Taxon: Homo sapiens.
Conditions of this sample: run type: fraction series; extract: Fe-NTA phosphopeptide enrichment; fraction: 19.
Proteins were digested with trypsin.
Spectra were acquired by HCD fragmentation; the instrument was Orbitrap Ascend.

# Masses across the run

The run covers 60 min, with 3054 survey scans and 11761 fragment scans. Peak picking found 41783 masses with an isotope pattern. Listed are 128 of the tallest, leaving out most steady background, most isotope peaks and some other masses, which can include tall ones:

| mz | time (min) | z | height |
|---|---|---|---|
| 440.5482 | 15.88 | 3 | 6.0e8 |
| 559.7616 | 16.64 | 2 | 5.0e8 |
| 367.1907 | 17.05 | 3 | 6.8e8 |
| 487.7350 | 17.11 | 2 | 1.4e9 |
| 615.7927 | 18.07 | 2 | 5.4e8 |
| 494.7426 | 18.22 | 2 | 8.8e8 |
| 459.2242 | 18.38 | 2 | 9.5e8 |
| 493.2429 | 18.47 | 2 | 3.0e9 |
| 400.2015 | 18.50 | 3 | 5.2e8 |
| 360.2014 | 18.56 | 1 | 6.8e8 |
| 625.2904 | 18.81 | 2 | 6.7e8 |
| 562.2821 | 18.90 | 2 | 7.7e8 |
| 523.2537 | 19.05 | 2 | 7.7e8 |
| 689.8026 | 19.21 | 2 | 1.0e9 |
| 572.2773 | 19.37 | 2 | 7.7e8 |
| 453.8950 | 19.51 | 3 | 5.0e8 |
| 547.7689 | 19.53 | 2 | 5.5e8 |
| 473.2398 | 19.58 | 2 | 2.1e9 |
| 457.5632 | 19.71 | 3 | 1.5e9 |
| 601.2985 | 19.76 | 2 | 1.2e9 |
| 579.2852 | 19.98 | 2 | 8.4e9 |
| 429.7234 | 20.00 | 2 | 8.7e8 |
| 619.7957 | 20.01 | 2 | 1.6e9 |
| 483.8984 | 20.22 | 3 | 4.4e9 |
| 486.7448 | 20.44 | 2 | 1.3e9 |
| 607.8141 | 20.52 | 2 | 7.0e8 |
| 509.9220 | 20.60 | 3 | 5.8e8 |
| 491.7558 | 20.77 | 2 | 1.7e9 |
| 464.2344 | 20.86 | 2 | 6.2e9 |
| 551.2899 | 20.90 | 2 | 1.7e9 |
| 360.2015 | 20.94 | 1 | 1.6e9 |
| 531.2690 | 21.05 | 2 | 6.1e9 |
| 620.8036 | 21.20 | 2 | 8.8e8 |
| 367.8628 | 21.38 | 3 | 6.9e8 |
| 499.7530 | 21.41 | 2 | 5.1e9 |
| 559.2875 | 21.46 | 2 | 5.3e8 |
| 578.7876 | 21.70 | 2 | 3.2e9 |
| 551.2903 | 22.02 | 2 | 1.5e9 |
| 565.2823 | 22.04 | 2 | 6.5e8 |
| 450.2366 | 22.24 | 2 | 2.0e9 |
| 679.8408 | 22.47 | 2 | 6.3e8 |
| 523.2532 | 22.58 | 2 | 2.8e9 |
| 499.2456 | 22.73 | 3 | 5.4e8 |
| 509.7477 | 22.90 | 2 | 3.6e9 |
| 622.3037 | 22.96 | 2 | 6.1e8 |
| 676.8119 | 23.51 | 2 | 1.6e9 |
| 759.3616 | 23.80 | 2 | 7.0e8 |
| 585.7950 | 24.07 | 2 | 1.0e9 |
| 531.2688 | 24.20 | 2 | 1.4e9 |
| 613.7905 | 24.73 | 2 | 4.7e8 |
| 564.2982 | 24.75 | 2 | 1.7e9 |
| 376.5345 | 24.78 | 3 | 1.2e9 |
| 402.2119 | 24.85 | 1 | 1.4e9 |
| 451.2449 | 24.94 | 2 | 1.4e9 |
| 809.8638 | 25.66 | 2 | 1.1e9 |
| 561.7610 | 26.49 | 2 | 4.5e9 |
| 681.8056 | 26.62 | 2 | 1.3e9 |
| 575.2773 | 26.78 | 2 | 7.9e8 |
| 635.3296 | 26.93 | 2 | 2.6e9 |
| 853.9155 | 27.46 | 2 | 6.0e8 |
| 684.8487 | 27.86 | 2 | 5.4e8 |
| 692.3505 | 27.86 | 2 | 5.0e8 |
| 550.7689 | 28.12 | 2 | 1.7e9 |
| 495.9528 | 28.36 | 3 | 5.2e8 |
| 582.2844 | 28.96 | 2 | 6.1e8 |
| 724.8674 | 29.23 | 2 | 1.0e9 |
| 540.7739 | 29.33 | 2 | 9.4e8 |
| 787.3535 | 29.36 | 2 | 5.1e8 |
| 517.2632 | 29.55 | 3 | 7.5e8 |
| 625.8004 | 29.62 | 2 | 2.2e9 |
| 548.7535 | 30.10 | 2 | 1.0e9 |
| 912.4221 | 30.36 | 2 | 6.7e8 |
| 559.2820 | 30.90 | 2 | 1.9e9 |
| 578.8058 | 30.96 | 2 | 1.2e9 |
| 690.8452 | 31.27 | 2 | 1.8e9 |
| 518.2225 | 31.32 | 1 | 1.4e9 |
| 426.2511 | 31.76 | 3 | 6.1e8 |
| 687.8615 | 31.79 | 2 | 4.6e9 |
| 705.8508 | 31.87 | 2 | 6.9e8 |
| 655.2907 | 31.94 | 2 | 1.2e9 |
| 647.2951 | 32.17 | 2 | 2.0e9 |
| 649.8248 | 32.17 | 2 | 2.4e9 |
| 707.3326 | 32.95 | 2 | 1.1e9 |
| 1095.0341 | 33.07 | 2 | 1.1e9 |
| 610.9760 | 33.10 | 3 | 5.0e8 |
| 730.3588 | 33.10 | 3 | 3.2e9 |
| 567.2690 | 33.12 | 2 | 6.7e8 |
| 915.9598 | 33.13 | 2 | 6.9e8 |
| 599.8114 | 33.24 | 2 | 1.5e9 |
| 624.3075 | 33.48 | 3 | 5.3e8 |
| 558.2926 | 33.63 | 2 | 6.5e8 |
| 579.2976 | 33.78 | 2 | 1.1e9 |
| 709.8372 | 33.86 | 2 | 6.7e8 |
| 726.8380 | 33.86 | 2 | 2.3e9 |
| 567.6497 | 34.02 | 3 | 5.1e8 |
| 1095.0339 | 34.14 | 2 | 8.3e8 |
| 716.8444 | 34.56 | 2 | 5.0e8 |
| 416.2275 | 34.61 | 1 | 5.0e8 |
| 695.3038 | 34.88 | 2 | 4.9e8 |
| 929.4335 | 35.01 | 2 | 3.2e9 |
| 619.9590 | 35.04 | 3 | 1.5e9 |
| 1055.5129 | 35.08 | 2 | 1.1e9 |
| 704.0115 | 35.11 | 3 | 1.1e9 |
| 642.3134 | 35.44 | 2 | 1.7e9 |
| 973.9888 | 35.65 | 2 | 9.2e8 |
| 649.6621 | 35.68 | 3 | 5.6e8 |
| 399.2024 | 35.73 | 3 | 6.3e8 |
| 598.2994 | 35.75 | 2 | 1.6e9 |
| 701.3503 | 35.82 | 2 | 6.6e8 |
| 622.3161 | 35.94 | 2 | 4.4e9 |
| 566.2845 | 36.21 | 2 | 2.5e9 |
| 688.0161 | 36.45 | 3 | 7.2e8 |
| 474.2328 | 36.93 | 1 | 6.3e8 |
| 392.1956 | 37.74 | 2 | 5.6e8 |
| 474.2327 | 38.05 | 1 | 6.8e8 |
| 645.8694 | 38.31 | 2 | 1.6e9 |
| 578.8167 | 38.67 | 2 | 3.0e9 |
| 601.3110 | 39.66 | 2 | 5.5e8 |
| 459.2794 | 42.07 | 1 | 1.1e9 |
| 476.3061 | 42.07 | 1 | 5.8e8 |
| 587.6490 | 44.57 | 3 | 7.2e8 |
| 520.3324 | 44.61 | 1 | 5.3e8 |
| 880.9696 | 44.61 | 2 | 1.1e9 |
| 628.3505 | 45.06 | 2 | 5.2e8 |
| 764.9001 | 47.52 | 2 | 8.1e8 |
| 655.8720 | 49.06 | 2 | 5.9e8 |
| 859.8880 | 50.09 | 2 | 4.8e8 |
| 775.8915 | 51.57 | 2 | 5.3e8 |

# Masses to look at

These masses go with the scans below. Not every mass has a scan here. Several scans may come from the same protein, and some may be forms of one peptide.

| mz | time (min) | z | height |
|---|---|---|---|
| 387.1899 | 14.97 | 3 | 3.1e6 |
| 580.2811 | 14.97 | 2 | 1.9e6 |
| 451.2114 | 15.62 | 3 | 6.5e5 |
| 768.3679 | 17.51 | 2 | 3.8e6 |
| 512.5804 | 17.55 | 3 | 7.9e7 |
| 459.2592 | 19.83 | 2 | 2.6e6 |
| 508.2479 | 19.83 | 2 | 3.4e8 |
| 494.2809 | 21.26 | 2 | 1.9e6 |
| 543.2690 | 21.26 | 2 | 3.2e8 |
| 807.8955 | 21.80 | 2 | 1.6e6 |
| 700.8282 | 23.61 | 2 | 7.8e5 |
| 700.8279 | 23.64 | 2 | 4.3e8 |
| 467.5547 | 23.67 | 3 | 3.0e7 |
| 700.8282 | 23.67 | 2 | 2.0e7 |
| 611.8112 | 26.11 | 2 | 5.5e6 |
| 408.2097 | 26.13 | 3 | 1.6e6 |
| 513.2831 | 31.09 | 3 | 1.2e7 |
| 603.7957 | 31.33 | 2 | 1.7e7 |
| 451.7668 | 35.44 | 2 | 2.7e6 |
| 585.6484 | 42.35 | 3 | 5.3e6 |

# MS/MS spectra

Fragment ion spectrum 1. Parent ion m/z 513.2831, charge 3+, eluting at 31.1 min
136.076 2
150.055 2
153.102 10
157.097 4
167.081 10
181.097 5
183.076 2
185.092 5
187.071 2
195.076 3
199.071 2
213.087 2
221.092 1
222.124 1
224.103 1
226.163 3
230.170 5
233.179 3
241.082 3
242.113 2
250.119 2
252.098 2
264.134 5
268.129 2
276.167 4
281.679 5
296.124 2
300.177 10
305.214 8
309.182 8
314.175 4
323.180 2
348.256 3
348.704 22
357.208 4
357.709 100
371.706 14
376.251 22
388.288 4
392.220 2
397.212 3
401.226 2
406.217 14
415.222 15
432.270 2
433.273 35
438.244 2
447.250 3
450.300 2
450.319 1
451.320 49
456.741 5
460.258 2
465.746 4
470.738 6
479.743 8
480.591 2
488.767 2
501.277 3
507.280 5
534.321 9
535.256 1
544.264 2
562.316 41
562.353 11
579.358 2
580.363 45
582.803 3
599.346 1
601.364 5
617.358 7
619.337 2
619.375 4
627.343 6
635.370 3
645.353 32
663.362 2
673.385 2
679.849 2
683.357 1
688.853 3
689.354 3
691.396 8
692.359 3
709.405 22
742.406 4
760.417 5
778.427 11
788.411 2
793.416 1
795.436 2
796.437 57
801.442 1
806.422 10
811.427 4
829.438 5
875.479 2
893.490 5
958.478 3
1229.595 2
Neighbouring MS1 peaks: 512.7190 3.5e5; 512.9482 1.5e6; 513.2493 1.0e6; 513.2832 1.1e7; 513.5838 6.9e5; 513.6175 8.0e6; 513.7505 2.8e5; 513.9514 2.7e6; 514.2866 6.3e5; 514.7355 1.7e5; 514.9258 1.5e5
Top hit: (+304.21)-GDAPPSEEK(+304.21)
Reliability: favoured
Ion assignments: y4 796.437, y1 451.320, y2 580.363, b4 645.353, y3 709.405, y4-H2O 778.427, y2-H2O 562.353, y3-H2O 691.396, cleaved tag 305.214, a4 617.358, b4-H2O 627.343, b6 829.438, prec-H2O^3 507.280, y2-H2O^2 281.679, y5 893.490, b5 742.406, b6-H2O 811.427, y5^2 447.250, b7 958.478, y1^2 226.163, y5-H2O 875.479, y5-H2O^2 438.244, a6 801.442

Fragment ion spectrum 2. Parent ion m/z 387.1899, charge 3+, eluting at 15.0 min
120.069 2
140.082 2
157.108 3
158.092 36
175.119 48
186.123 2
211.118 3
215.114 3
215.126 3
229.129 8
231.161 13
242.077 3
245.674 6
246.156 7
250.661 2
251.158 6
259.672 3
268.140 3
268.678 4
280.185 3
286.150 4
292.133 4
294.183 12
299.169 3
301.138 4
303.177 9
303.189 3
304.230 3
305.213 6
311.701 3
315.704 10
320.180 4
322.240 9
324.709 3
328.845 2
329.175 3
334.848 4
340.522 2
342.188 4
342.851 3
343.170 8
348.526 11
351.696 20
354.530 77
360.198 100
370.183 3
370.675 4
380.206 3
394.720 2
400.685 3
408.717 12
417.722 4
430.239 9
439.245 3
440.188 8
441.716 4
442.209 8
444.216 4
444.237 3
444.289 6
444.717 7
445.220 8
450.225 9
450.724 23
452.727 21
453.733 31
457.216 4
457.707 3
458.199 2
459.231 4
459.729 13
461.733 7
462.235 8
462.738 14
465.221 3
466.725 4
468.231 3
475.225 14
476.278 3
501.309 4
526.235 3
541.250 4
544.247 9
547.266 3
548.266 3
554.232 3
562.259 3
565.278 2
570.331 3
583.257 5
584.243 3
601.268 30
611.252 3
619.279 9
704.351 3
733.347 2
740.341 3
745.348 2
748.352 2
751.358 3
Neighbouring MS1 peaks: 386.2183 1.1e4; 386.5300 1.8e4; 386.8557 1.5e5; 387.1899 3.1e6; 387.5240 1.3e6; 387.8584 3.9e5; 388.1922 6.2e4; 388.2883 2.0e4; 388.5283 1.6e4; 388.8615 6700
Top hit: (+304.21)-RGS(+79.97)DGGAR
Reliability: secure
From: SH3 domain-binding protein 5-like (SH3BP5L, Q7L8J4)
Ion assignments: y4 360.198, prec-H3PO4^3 354.530, y1 175.119, y1-NH3 158.092, y7-H3PO4 601.268, b4-H3PO4^2 351.696, y5 475.225, b1^2 231.161, b3-H3PO4^2 294.183, b6-H3PO4^2 408.717, y6-H3PO4 544.247, y3 303.177, y2-NH3 229.129, b3^2 343.170, y2 246.156, cleaved tag 305.213, b2-NH3^2 251.158, b2-NH3 501.309, y5-H2O 457.216, y3-NH3 286.150, y7-H3PO4^2 301.138, y4-H2O 342.188, y1-H2O 157.108, b2^2 259.672, b6^2 457.707, b7-H3PO4^2 444.237, b4^2 400.685, b5-H3PO4^2 380.206, y5-NH3 458.199

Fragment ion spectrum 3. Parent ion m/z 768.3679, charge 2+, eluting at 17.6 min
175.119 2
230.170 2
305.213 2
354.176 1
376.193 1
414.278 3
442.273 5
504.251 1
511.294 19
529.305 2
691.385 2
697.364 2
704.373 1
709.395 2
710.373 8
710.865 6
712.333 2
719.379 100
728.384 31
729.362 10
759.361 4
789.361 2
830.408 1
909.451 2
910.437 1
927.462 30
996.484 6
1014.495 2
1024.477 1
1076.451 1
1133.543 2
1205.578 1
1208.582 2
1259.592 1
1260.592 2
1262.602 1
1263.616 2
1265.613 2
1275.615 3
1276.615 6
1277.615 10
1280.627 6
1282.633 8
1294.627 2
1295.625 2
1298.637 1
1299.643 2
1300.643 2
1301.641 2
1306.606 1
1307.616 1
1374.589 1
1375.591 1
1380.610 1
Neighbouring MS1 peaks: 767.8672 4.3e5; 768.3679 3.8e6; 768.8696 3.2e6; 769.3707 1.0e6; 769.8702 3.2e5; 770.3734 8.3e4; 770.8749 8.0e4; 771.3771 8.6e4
Top hit: (+304.21)-HS(+79.97)PTPQQSNR
Reliability: secure
From: Serine/arginine repetitive matrix protein 1 (SRRM1, Q8IYB3)
Ion assignments: prec-H3PO4^2 719.379, y8 927.462, b2-H3PO4 511.294, y6 729.362, y9-H3PO4 996.484, b1 442.273, prec-H2O^2 759.361, a1 414.278, y1 175.119, b4-H3PO4 709.395, y8-H2O 909.451, cleaved tag 305.213, y6-NH3 712.333, b4-H2O 789.361, y8-NH3 910.437, y3 376.193, y4 504.251, y9-H2O 1076.451, y7 830.408, int. PQQ 354.176

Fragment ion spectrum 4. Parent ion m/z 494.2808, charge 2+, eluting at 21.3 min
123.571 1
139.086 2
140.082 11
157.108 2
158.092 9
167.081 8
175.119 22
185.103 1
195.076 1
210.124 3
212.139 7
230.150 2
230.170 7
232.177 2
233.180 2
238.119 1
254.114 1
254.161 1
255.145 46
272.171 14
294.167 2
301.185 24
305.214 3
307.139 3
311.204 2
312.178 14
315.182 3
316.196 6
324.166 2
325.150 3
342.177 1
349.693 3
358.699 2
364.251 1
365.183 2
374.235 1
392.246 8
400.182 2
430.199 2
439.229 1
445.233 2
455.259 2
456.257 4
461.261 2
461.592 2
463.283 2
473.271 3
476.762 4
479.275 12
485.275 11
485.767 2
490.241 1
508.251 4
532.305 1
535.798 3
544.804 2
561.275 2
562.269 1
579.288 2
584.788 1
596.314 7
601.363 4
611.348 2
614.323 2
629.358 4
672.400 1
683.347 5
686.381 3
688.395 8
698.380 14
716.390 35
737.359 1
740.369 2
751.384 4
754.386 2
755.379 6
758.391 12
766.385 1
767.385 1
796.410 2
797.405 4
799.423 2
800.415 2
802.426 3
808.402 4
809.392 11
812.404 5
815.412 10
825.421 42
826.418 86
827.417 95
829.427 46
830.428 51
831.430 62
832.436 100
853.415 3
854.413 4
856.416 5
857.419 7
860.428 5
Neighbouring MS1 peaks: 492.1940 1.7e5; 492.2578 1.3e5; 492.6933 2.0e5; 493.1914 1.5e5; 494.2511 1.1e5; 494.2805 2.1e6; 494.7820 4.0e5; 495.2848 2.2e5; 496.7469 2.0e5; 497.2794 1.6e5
Top hit: (+304.21)-SAS(-18.01)PSPR
Reliability: probable
From: Serine/arginine repetitive matrix protein 1 (SRRM1, Q8IYB3) (or a close relative)
Ion assignments: y2-NH3 255.145, b5 716.390, y1 175.119, y2 272.171, b5-H2O 698.380, prec-H2O^2 485.275, y1-NH3 158.092, a5 688.395, b1 392.246, y6 596.314, b4 629.358, y5-NH3 508.251, a4 601.363, y4 456.257, cleaved tag 305.214, int. AS(-18.01)PS 325.150, y6-NH3 579.288, b4-H2O 611.348, prec-NH3^2 485.767, y1-H2O 157.108, b2 463.283, y3-NH3 342.177, y2-H2O 254.161, int. S(-18.01)PS 254.114, b3 532.305, a1 364.251, int. AS(-18.01)P 238.119, y4-NH3 439.229

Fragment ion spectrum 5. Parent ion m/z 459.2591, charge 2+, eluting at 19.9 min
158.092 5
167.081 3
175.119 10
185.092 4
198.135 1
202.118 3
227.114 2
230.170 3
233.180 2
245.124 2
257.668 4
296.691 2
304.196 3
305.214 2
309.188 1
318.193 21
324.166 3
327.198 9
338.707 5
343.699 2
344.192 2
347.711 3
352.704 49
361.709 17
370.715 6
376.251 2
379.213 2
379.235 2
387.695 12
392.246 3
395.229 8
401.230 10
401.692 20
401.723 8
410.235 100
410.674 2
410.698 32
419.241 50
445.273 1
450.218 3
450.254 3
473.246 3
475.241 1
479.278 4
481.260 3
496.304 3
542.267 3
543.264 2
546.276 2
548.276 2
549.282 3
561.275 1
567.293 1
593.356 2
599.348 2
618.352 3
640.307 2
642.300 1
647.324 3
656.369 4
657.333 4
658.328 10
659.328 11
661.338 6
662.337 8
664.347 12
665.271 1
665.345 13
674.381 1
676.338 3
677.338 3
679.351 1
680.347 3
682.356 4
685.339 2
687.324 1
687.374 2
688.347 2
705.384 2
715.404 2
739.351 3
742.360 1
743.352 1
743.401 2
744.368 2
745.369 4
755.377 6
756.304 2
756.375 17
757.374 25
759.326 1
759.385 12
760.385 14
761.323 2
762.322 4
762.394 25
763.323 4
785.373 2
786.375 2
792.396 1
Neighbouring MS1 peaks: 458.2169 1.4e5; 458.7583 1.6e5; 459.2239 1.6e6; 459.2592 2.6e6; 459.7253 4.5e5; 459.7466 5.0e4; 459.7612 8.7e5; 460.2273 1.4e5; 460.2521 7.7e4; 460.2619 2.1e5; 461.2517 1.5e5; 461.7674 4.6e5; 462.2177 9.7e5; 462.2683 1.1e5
Top hit: (+304.21)-AS(-18.01)PGGSR
Reliability: uncertain
From: NMDA receptor synaptonuclear signaling and neuronal migration factor (NSMF, Q6X4W1), if the peptide is right
Ion assignments: y1 175.119, y1-NH3 158.092, b5 656.369, y6 542.267, prec-H2O^2 450.254, y5 473.246, b6 743.401, y2-NH3 245.124, b4 599.348, cleaved tag 305.214, b1 376.251, a6 715.404, b2 445.273

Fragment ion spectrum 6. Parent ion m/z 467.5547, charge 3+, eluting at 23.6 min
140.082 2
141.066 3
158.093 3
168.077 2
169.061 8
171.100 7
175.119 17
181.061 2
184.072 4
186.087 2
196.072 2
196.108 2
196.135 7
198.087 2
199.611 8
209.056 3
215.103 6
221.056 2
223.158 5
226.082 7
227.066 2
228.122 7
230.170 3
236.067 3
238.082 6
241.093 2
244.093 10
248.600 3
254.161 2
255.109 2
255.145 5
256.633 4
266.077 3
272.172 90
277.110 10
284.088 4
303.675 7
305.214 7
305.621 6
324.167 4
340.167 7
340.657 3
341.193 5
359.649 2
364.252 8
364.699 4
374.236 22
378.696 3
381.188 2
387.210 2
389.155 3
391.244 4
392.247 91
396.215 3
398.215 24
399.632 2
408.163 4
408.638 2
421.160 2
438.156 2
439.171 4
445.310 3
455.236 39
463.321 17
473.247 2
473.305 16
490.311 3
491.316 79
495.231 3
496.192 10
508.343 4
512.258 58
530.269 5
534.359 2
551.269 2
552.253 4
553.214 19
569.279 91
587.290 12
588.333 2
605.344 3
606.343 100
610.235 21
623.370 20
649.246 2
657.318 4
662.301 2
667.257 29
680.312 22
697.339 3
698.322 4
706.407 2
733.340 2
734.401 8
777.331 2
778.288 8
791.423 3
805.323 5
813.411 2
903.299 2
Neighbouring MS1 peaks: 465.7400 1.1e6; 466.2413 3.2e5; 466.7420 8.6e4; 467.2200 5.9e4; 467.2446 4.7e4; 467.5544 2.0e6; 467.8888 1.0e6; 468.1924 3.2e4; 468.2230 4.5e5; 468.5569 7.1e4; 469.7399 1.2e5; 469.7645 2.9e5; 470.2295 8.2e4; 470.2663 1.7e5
Top hit: (+304.21)-SVDQGGGGS(+79.97)PR
Reliability: secure
From: Ubiquitin carboxyl-terminal hydrolase 24 (USP24, Q9UPU5)
Ion assignments: b3 606.343, b1 392.247, y7-H3PO4 569.279, y2 272.172, b2 491.316, y6-H3PO4 512.258, y5-H3PO4 455.236, y7 667.257, y4-H3PO4 398.215, y6 610.235, y5 553.214, a2 463.321, y1 175.119, b2-H2O 473.305, y5^2 277.110, y4 496.192, int. DQ 244.093, b4 734.401, y8-NH3 778.288, a1 364.252, y4-H3PO4^2 199.611, cleaved tag 305.214, y5-H3PO4^2 228.122, y3-H3PO4^2 171.100, int. VD 215.103, y6^2 305.621, y2-NH3 255.145, y3-H3PO4 341.193, y6-H3PO4^2 256.633, y3 439.171, y1-NH3 158.093, y4^2 248.600, b5 791.423, y8-H2O^2 389.155, y8-H3PO4 697.339, a4 706.407, y2-H2O 254.161, y3-H2O 421.160, int. QG 186.087, b3-H2O 588.333, y7-H2O 649.246

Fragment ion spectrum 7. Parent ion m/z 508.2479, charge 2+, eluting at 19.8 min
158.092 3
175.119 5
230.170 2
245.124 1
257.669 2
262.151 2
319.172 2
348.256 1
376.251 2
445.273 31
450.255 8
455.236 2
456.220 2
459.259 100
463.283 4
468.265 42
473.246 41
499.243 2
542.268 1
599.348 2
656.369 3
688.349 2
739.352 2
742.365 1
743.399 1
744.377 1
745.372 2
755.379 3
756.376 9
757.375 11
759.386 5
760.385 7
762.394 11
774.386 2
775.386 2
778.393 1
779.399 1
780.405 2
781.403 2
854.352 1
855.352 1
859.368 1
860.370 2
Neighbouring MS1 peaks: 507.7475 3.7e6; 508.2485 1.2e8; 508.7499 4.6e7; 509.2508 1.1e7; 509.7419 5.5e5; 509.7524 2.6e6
Top hit: (+304.21)-AS(+79.97)PGGSR
Reliability: secure
From: NMDA receptor synaptonuclear signaling and neuronal migration factor (NSMF, Q6X4W1)
Ion assignments: prec-H3PO4^2 459.259, y5 473.246, b2-H3PO4 445.273, y1 175.119, y1-NH3 158.092, b5-H3PO4 656.369, b1 376.251, prec-H2O^2 499.243, y5-NH3 456.220, y5-H2O 455.236, y3 319.172, y2 262.151, b4-H3PO4 599.348, y2-NH3 245.124, b6-H3PO4 743.399, a1 348.256, y6-H3PO4 542.268

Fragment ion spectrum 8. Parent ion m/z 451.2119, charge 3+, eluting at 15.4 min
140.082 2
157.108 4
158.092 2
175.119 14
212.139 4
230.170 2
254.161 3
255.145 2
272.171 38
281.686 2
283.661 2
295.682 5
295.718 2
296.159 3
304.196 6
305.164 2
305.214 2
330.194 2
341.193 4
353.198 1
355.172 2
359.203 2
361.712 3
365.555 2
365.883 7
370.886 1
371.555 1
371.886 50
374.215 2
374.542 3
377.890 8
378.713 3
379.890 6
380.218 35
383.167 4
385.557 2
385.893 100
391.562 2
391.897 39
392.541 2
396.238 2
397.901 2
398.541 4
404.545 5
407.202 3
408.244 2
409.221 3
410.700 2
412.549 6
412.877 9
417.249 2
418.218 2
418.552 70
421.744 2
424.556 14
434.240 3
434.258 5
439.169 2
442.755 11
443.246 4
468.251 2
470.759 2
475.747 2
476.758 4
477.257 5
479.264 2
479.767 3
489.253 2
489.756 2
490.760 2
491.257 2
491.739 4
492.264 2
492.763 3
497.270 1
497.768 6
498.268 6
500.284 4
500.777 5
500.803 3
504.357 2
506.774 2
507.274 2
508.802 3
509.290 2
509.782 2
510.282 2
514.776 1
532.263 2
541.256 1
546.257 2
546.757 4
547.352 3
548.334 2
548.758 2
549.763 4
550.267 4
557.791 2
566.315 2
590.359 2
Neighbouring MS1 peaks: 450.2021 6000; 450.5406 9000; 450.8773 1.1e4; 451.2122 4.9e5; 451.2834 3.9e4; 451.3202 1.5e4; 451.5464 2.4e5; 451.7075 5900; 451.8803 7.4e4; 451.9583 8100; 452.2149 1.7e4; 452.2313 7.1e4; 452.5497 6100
Top hit: (+304.21)-ERS(+79.97)RS(+79.97)PR
Reliability: secure
From: Serine/arginine repetitive matrix protein 1 (SRRM1, Q8IYB3)
Ion assignments: prec-H3PO4^3 418.552, y2 272.171, y1 175.119, b2^2 295.682, b1 434.258, y3-H3PO4 341.193, y1-H2O 157.108, b5-H3PO4^2 491.739, y2-H2O 254.161, b4-H3PO4^2 408.244, y2-NH3 255.145, y1-NH3 158.092, b3-H3PO4^2 330.194, cleaved tag 305.214, y6-H3PO4^2 410.700, y3 439.169, b2 590.359

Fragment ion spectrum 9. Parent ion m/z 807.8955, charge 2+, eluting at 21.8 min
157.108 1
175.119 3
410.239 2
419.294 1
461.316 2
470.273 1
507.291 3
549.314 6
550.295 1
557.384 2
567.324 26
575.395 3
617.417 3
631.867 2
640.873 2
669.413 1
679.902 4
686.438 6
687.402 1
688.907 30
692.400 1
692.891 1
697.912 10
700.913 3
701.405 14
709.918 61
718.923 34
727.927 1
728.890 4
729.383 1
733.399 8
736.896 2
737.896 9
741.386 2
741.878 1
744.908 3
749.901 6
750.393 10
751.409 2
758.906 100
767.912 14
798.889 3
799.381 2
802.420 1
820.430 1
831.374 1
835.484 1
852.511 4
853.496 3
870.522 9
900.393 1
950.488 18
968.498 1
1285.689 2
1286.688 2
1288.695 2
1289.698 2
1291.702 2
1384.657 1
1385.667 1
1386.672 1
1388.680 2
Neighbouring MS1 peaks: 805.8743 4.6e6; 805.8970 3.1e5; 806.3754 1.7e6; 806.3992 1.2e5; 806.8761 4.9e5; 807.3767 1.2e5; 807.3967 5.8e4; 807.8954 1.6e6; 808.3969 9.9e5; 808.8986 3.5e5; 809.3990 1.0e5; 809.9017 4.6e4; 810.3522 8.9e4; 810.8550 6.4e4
Top hit: (+304.21)-RRS(+79.97)PS(+79.97)PPPTR
Reliability: secure
From: Serine/arginine repetitive matrix protein 1 (SRRM1, Q8IYB3)
Ion assignments: prec-H3PO4^2 758.906, y5 567.324, b5-H3PO4 950.488, y7-H3PO4 733.399, b3-H3PO4 686.438, y5-H2O 549.314, y1 175.119, prec-H2O^2 798.889, b2 617.417, b1 461.316, prec-NH3^2 799.381, y4 470.273, y5-NH3 550.295, y7 831.374, y8-H3PO4 900.393, y1-H2O 157.108

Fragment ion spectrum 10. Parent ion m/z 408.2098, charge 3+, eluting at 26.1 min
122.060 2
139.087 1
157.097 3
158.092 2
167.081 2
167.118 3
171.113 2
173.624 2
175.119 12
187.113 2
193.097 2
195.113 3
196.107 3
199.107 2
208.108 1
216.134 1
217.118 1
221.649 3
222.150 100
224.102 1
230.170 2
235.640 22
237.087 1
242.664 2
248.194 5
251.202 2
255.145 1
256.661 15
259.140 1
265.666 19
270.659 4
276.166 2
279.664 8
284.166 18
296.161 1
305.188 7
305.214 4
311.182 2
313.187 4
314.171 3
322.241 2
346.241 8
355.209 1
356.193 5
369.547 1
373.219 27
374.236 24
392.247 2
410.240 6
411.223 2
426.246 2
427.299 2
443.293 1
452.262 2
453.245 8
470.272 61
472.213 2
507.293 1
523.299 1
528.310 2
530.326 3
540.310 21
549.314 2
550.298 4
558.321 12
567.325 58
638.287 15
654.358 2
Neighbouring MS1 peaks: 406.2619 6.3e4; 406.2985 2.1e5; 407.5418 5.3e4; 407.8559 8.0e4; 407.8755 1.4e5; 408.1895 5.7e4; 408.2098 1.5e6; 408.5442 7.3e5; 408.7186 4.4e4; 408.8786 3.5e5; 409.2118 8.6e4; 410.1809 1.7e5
Compared with scan 9, this peptide measures about 392.17 Da lighter. Shared peaks include scan 9's y1, y4 and y5.
Top hit: (+304.21)-S(+79.97)PSPPPTR
Reliability: probable
From: Serine/arginine repetitive matrix protein 1 (SRRM1, Q8IYB3)
Ion assignments: y4 470.272, y5 567.325, y3 373.219, y4^2 235.640, y5^2 284.166, b3-H2O 638.287, y1 175.119, b3-H3PO4 558.321, y4-NH3 453.245, y3-NH3 356.193, cleaved tag 305.214, y5-NH3 550.298, int. PP-CO 167.118, int. PP 195.113, y4-H2O 452.262, y1-NH3 158.092, int. PT 199.107, int. PT-CO 171.113, y5-H2O 549.314, b1 472.213, y6 654.358, y2 276.166, y3^2 187.113, y2-NH3 259.140, int. PPT 296.161, y3-H2O 355.209

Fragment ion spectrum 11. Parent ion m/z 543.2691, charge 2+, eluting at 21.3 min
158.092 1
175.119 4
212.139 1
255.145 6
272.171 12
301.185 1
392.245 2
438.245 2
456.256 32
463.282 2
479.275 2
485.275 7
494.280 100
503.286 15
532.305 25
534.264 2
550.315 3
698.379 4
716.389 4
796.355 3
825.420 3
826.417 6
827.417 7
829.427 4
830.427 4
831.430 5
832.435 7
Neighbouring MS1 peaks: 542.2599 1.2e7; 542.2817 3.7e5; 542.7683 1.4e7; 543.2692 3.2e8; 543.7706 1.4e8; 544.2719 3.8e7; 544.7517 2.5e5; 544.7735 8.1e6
Relative to scan 4, this peptide measures about 97.98 Da heavier. Recurring here: that scan's b1, b2, y1, y2 and y4.
Top hit: (+304.21)-SAS(+79.97)PSPR
Reliability: probable
Also possible: (+304.21)-SASPS(+79.97)PR - outside chance
These differ only in where the modification sits.
From: Serine/arginine repetitive matrix protein 1 (SRRM1, Q8IYB3) (or a close relative)
Ion assignments for the leading candidate: prec-H3PO4^2 494.280, y4 456.256, b3-H3PO4 532.305, y2 272.171, y2-NH3 255.145, b5-H3PO4 716.389, y1 175.119, b5-H2O 796.355, y4-H2O 438.245, prec-H2O^2 534.264, b1 392.245, b2 463.282, y1-NH3 158.092

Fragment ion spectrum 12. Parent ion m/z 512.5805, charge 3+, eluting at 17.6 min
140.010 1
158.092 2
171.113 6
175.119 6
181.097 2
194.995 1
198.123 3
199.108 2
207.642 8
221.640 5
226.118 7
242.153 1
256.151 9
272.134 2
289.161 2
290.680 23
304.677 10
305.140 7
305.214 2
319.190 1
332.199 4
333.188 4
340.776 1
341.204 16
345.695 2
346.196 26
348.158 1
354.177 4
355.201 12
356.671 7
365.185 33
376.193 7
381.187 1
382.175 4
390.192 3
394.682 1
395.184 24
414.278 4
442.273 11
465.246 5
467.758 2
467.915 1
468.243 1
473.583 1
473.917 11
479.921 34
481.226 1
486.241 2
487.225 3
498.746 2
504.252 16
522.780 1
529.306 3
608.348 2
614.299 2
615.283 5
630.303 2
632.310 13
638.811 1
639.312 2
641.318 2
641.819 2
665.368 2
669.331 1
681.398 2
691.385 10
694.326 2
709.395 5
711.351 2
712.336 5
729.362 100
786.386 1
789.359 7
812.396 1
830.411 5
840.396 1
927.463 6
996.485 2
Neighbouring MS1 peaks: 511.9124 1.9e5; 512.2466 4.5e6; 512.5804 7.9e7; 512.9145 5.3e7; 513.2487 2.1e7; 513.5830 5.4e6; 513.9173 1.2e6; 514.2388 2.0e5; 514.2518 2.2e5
The same neutral mass as scan 3, at another charge and at about the same time. Shared peaks include scan 3's b1, y1, y3, y4, y6, y7 and y8.
Top hit: (+304.21)-HS(+79.97)PTPQQSNR
Reliability: secure
From: Serine/arginine repetitive matrix protein 1 (SRRM1, Q8IYB3)
Ion assignments: y6 729.362, prec-H3PO4^3 479.921, y6^2 365.185, b4-H2O^2 395.184, y4 504.252, y5 632.310, b4-H3PO4^2 355.201, b1 442.273, b3-H3PO4^2 304.677, b2-H3PO4^2 256.151, int. PQ 226.118, b2^2 305.140, y3 376.193, b4-H2O 789.359, y6-NH3^2 356.671, int. PT-CO 171.113, y8 927.463, y1 175.119, y7 830.411, b1^2 221.640, y6-NH3 712.336, b4-H3PO4 709.395, y5-NH3 615.283, int. PQQ 354.177, a1 414.278, int. PQ-CO 198.123, y4-NH3 487.225, b3-H3PO4 608.348, y6-H2O 711.351, int. PT-H2O 181.097, y9-H3PO4^2 498.746, y5-H2O 614.299, int. PT 199.108, y2-NH3 272.134, y2 289.161, y1-NH3 158.092, cleaved tag 305.214, int. PTPQQS 639.312, y9-H3PO4 996.485, b6-H3PO4^2 467.758, y4-H2O 486.241, y7-H2O 812.396

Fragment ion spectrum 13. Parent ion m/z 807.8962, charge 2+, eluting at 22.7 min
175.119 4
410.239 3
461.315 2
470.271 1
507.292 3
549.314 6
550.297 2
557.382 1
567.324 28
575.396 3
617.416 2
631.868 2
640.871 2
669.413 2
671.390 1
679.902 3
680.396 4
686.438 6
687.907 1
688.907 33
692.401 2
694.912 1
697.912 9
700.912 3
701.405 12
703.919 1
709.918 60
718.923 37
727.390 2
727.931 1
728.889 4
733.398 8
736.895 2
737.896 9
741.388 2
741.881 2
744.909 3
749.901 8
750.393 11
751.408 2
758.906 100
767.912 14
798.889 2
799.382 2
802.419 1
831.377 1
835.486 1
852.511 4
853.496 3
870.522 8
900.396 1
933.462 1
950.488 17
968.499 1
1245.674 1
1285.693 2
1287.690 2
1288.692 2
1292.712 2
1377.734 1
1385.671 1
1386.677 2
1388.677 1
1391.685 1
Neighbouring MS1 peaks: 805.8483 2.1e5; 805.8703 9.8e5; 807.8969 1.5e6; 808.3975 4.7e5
Same precursor as scan 9. Recurring here: scan 9's b1, b2, y1, y4, y5 and y7.
Top hit: (+304.21)-RRS(+79.97)PS(+79.97)PPPTR
Reliability: secure
From: Serine/arginine repetitive matrix protein 1 (SRRM1, Q8IYB3)
Ion assignments: prec-H3PO4^2 758.906, y5 567.324, b5-H3PO4 950.488, y7-H3PO4 733.398, b3-H3PO4 686.438, y5-H2O 549.314, y1 175.119, prec-NH3^2 799.382, b2 617.416, b1 461.315, y5-NH3 550.297, prec-H2O^2 798.889, y7 831.377, y4 470.271, y8-H3PO4 900.396

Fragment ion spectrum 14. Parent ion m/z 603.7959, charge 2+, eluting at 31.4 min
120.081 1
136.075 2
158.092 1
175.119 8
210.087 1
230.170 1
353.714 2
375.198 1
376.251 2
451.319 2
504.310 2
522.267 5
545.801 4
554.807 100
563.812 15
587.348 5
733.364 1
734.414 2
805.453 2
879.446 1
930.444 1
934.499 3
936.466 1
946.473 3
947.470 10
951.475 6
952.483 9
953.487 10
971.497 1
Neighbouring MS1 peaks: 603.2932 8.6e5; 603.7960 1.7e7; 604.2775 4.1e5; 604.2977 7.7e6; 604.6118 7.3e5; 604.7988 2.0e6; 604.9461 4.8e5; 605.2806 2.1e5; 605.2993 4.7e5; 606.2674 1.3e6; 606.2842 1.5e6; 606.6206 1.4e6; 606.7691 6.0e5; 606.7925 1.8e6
Top hit: (+304.21)-AQT(+79.97)FAER
Reliability: secure
From: NMDA receptor synaptonuclear signaling and neuronal migration factor (NSMF, Q6X4W1)
Ion assignments: prec-H3PO4^2 554.807, y1 175.119, b3-H3PO4 587.348, y4 522.267, b6-H3PO4 934.499, b5-H3PO4 805.453, b4-H3PO4 734.414, b1 376.251, b2 504.310, y3 375.198, y1-NH3 158.092, F immonium 120.081, y6-H3PO4 733.364

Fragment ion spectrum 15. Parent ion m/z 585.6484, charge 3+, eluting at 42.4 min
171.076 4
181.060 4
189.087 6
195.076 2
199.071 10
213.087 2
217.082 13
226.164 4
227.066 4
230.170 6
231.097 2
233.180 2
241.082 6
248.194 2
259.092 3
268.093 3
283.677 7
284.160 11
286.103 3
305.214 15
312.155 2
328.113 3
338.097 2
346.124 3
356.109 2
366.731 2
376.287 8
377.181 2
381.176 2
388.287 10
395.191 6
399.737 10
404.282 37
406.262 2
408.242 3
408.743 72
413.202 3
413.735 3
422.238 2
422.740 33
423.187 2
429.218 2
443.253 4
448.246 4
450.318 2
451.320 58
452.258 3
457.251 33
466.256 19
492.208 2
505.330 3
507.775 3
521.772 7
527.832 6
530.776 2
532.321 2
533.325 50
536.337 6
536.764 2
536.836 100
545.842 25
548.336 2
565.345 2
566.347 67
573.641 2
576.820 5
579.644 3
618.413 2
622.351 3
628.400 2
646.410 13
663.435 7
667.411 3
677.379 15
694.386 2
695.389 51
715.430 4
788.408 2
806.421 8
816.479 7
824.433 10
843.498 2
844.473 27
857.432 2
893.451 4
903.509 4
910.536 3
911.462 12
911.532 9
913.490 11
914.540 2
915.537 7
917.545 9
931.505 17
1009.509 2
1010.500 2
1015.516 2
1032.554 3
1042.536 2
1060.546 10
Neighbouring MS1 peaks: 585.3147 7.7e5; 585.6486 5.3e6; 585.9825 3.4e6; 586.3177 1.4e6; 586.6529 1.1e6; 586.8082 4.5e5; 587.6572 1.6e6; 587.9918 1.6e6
Top hit: (+304.21)-VELS(-18.01)ESEEDK(+304.21)
Reliability: probable
Also possible: (+304.21)-VELSE(-18.01)SEEDK(+304.21) - outside chance
These differ only in where the modification sits.
From: Serine/arginine repetitive matrix protein 1 (SRRM1, Q8IYB3)
Ion assignments for the leading candidate: y2 566.347, y1 451.320, y3 695.389, b2 533.325, b1 404.282, b5 844.473, b6 931.505, y3-H2O 677.379, cleaved tag 305.214, b3 646.410, int. ES 217.082, y5 911.462, b6-H2O 913.490, y4 824.433, b7 1060.546, int. S(-18.01)E 199.071, a1 376.287, y4-H2O 806.421, y2^2 283.677, a5 816.479, int. ES-CO 189.087, int. EE-H2O 241.082, y5-H2O 893.451, a6 903.509, int. S(-18.01)E-H2O 181.060, int. S(-18.01)E-CO 171.076, y1^2 226.164, b4 715.430, int. S(-18.01)ES 286.103, int. S(-18.01)ES-H2O 268.093, a2 505.330, int. EE 259.092, prec-H2O^3 579.644, int. ESE-H2O 328.113, int. ESE 346.124, a7 1032.554, int. EE-CO 231.097, y2-H2O 548.336, a3 618.413, b7-H2O 1042.536, int. ELS(-18.01) 312.155, b3-H2O 628.400

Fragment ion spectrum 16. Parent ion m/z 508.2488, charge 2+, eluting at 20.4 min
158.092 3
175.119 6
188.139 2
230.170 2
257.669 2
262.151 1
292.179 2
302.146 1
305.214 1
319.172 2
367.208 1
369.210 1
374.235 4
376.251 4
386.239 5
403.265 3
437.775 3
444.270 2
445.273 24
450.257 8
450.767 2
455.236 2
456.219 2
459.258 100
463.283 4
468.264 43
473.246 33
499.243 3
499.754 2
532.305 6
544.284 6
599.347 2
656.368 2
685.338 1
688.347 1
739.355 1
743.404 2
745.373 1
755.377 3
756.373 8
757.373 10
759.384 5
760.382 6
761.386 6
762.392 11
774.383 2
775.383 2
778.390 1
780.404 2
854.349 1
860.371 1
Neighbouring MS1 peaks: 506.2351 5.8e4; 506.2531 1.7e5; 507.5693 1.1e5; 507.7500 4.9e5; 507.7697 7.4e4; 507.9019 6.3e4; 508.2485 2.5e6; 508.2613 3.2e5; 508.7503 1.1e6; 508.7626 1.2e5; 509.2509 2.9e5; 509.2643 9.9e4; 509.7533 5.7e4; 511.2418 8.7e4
The same precursor as scan 7. Recurring here: that scan's b1, y1, y2, y3 and y5.
Top hit: (+304.21)-AS(+79.97)PGGSR
Reliability: secure
From: NMDA receptor synaptonuclear signaling and neuronal migration factor (NSMF, Q6X4W1)
Ion assignments: prec-H3PO4^2 459.258, y5 473.246, b2-H3PO4 445.273, y1 175.119, b1 376.251, y1-NH3 158.092, prec-H2O^2 499.243, b6-H3PO4 743.404, b4-H3PO4 599.347, y5-NH3 456.219, b5-H3PO4 656.368, y5-H2O 455.236, y3 319.172, y3-NH3 302.146, y2 262.151, cleaved tag 305.214

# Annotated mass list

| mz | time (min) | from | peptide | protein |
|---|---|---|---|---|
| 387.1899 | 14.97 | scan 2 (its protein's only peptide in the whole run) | (+304.21)-RGS(+79.97)DGGAR | SH3BP5L (rests on one peptide) |
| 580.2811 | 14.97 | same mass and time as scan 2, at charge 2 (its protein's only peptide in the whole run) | (+304.21)-RGS(+79.97)DGGAR | SH3BP5L (rests on one peptide) |
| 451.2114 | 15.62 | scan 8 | (+304.21)-ERS(+79.97)RS(+79.97)PR | SRRM1 |
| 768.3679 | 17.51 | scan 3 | (+304.21)-HS(+79.97)PTPQQSNR | SRRM1 |
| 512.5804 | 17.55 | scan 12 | (+304.21)-HS(+79.97)PTPQQSNR | SRRM1 |
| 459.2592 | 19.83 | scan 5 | (+304.21)-AS(-18.01)PGGSR (only a guess) | NSMF, if the peptide is right |
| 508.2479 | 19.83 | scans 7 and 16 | (+304.21)-AS(+79.97)PGGSR | NSMF |
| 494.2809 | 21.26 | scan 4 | (+304.21)-SAS(-18.01)PSPR | SRRM1 (or a close relative) |
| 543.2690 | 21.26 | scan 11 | (+304.21)-SAS(+79.97)PSPR (site uncertain) | SRRM1 (or a close relative) |
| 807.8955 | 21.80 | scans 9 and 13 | (+304.21)-RRS(+79.97)PS(+79.97)PPPTR | SRRM1 |
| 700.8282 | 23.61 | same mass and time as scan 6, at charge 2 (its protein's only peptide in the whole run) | (+304.21)-SVDQGGGGS(+79.97)PR | USP24 (rests on one peptide) |
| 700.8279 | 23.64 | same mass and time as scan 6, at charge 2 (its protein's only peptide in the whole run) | (+304.21)-SVDQGGGGS(+79.97)PR | USP24 (rests on one peptide) |
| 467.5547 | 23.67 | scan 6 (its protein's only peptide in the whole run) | (+304.21)-SVDQGGGGS(+79.97)PR | USP24 (rests on one peptide) |
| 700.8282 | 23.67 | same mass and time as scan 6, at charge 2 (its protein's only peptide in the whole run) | (+304.21)-SVDQGGGGS(+79.97)PR | USP24 (rests on one peptide) |
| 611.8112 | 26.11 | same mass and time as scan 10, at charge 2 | (+304.21)-S(+79.97)PSPPPTR | SRRM1 |
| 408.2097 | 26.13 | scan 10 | (+304.21)-S(+79.97)PSPPPTR | SRRM1 |
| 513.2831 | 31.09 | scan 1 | (+304.21)-GDAPPSEEK(+304.21) (uncertain) | - |
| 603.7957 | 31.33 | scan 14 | (+304.21)-AQT(+79.97)FAER | NSMF |
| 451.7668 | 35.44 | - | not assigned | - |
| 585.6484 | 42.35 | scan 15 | (+304.21)-VELS(-18.01)ESEEDK(+304.21) (site uncertain) | SRRM1 |

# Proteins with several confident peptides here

- Scans 3, 4, 8, 9, 10, 11, 12, 13 and 15: 6 peptides of Serine/arginine repetitive matrix protein 1 (SRRM1, Q8IYB3). These scans cover residues 167-173, 413-422, 460-469, 528-534 and 547-556 of its 904 residues. 1 of the peptides could also come from a close relative.
- Scans 7, 14 and 16: 2 peptides of NMDA receptor synaptonuclear signaling and neuronal migration factor (NSMF, Q6X4W1). These scans cover residues 141-147 and 276-282 of its 530 residues. Scan 5 may belong here too.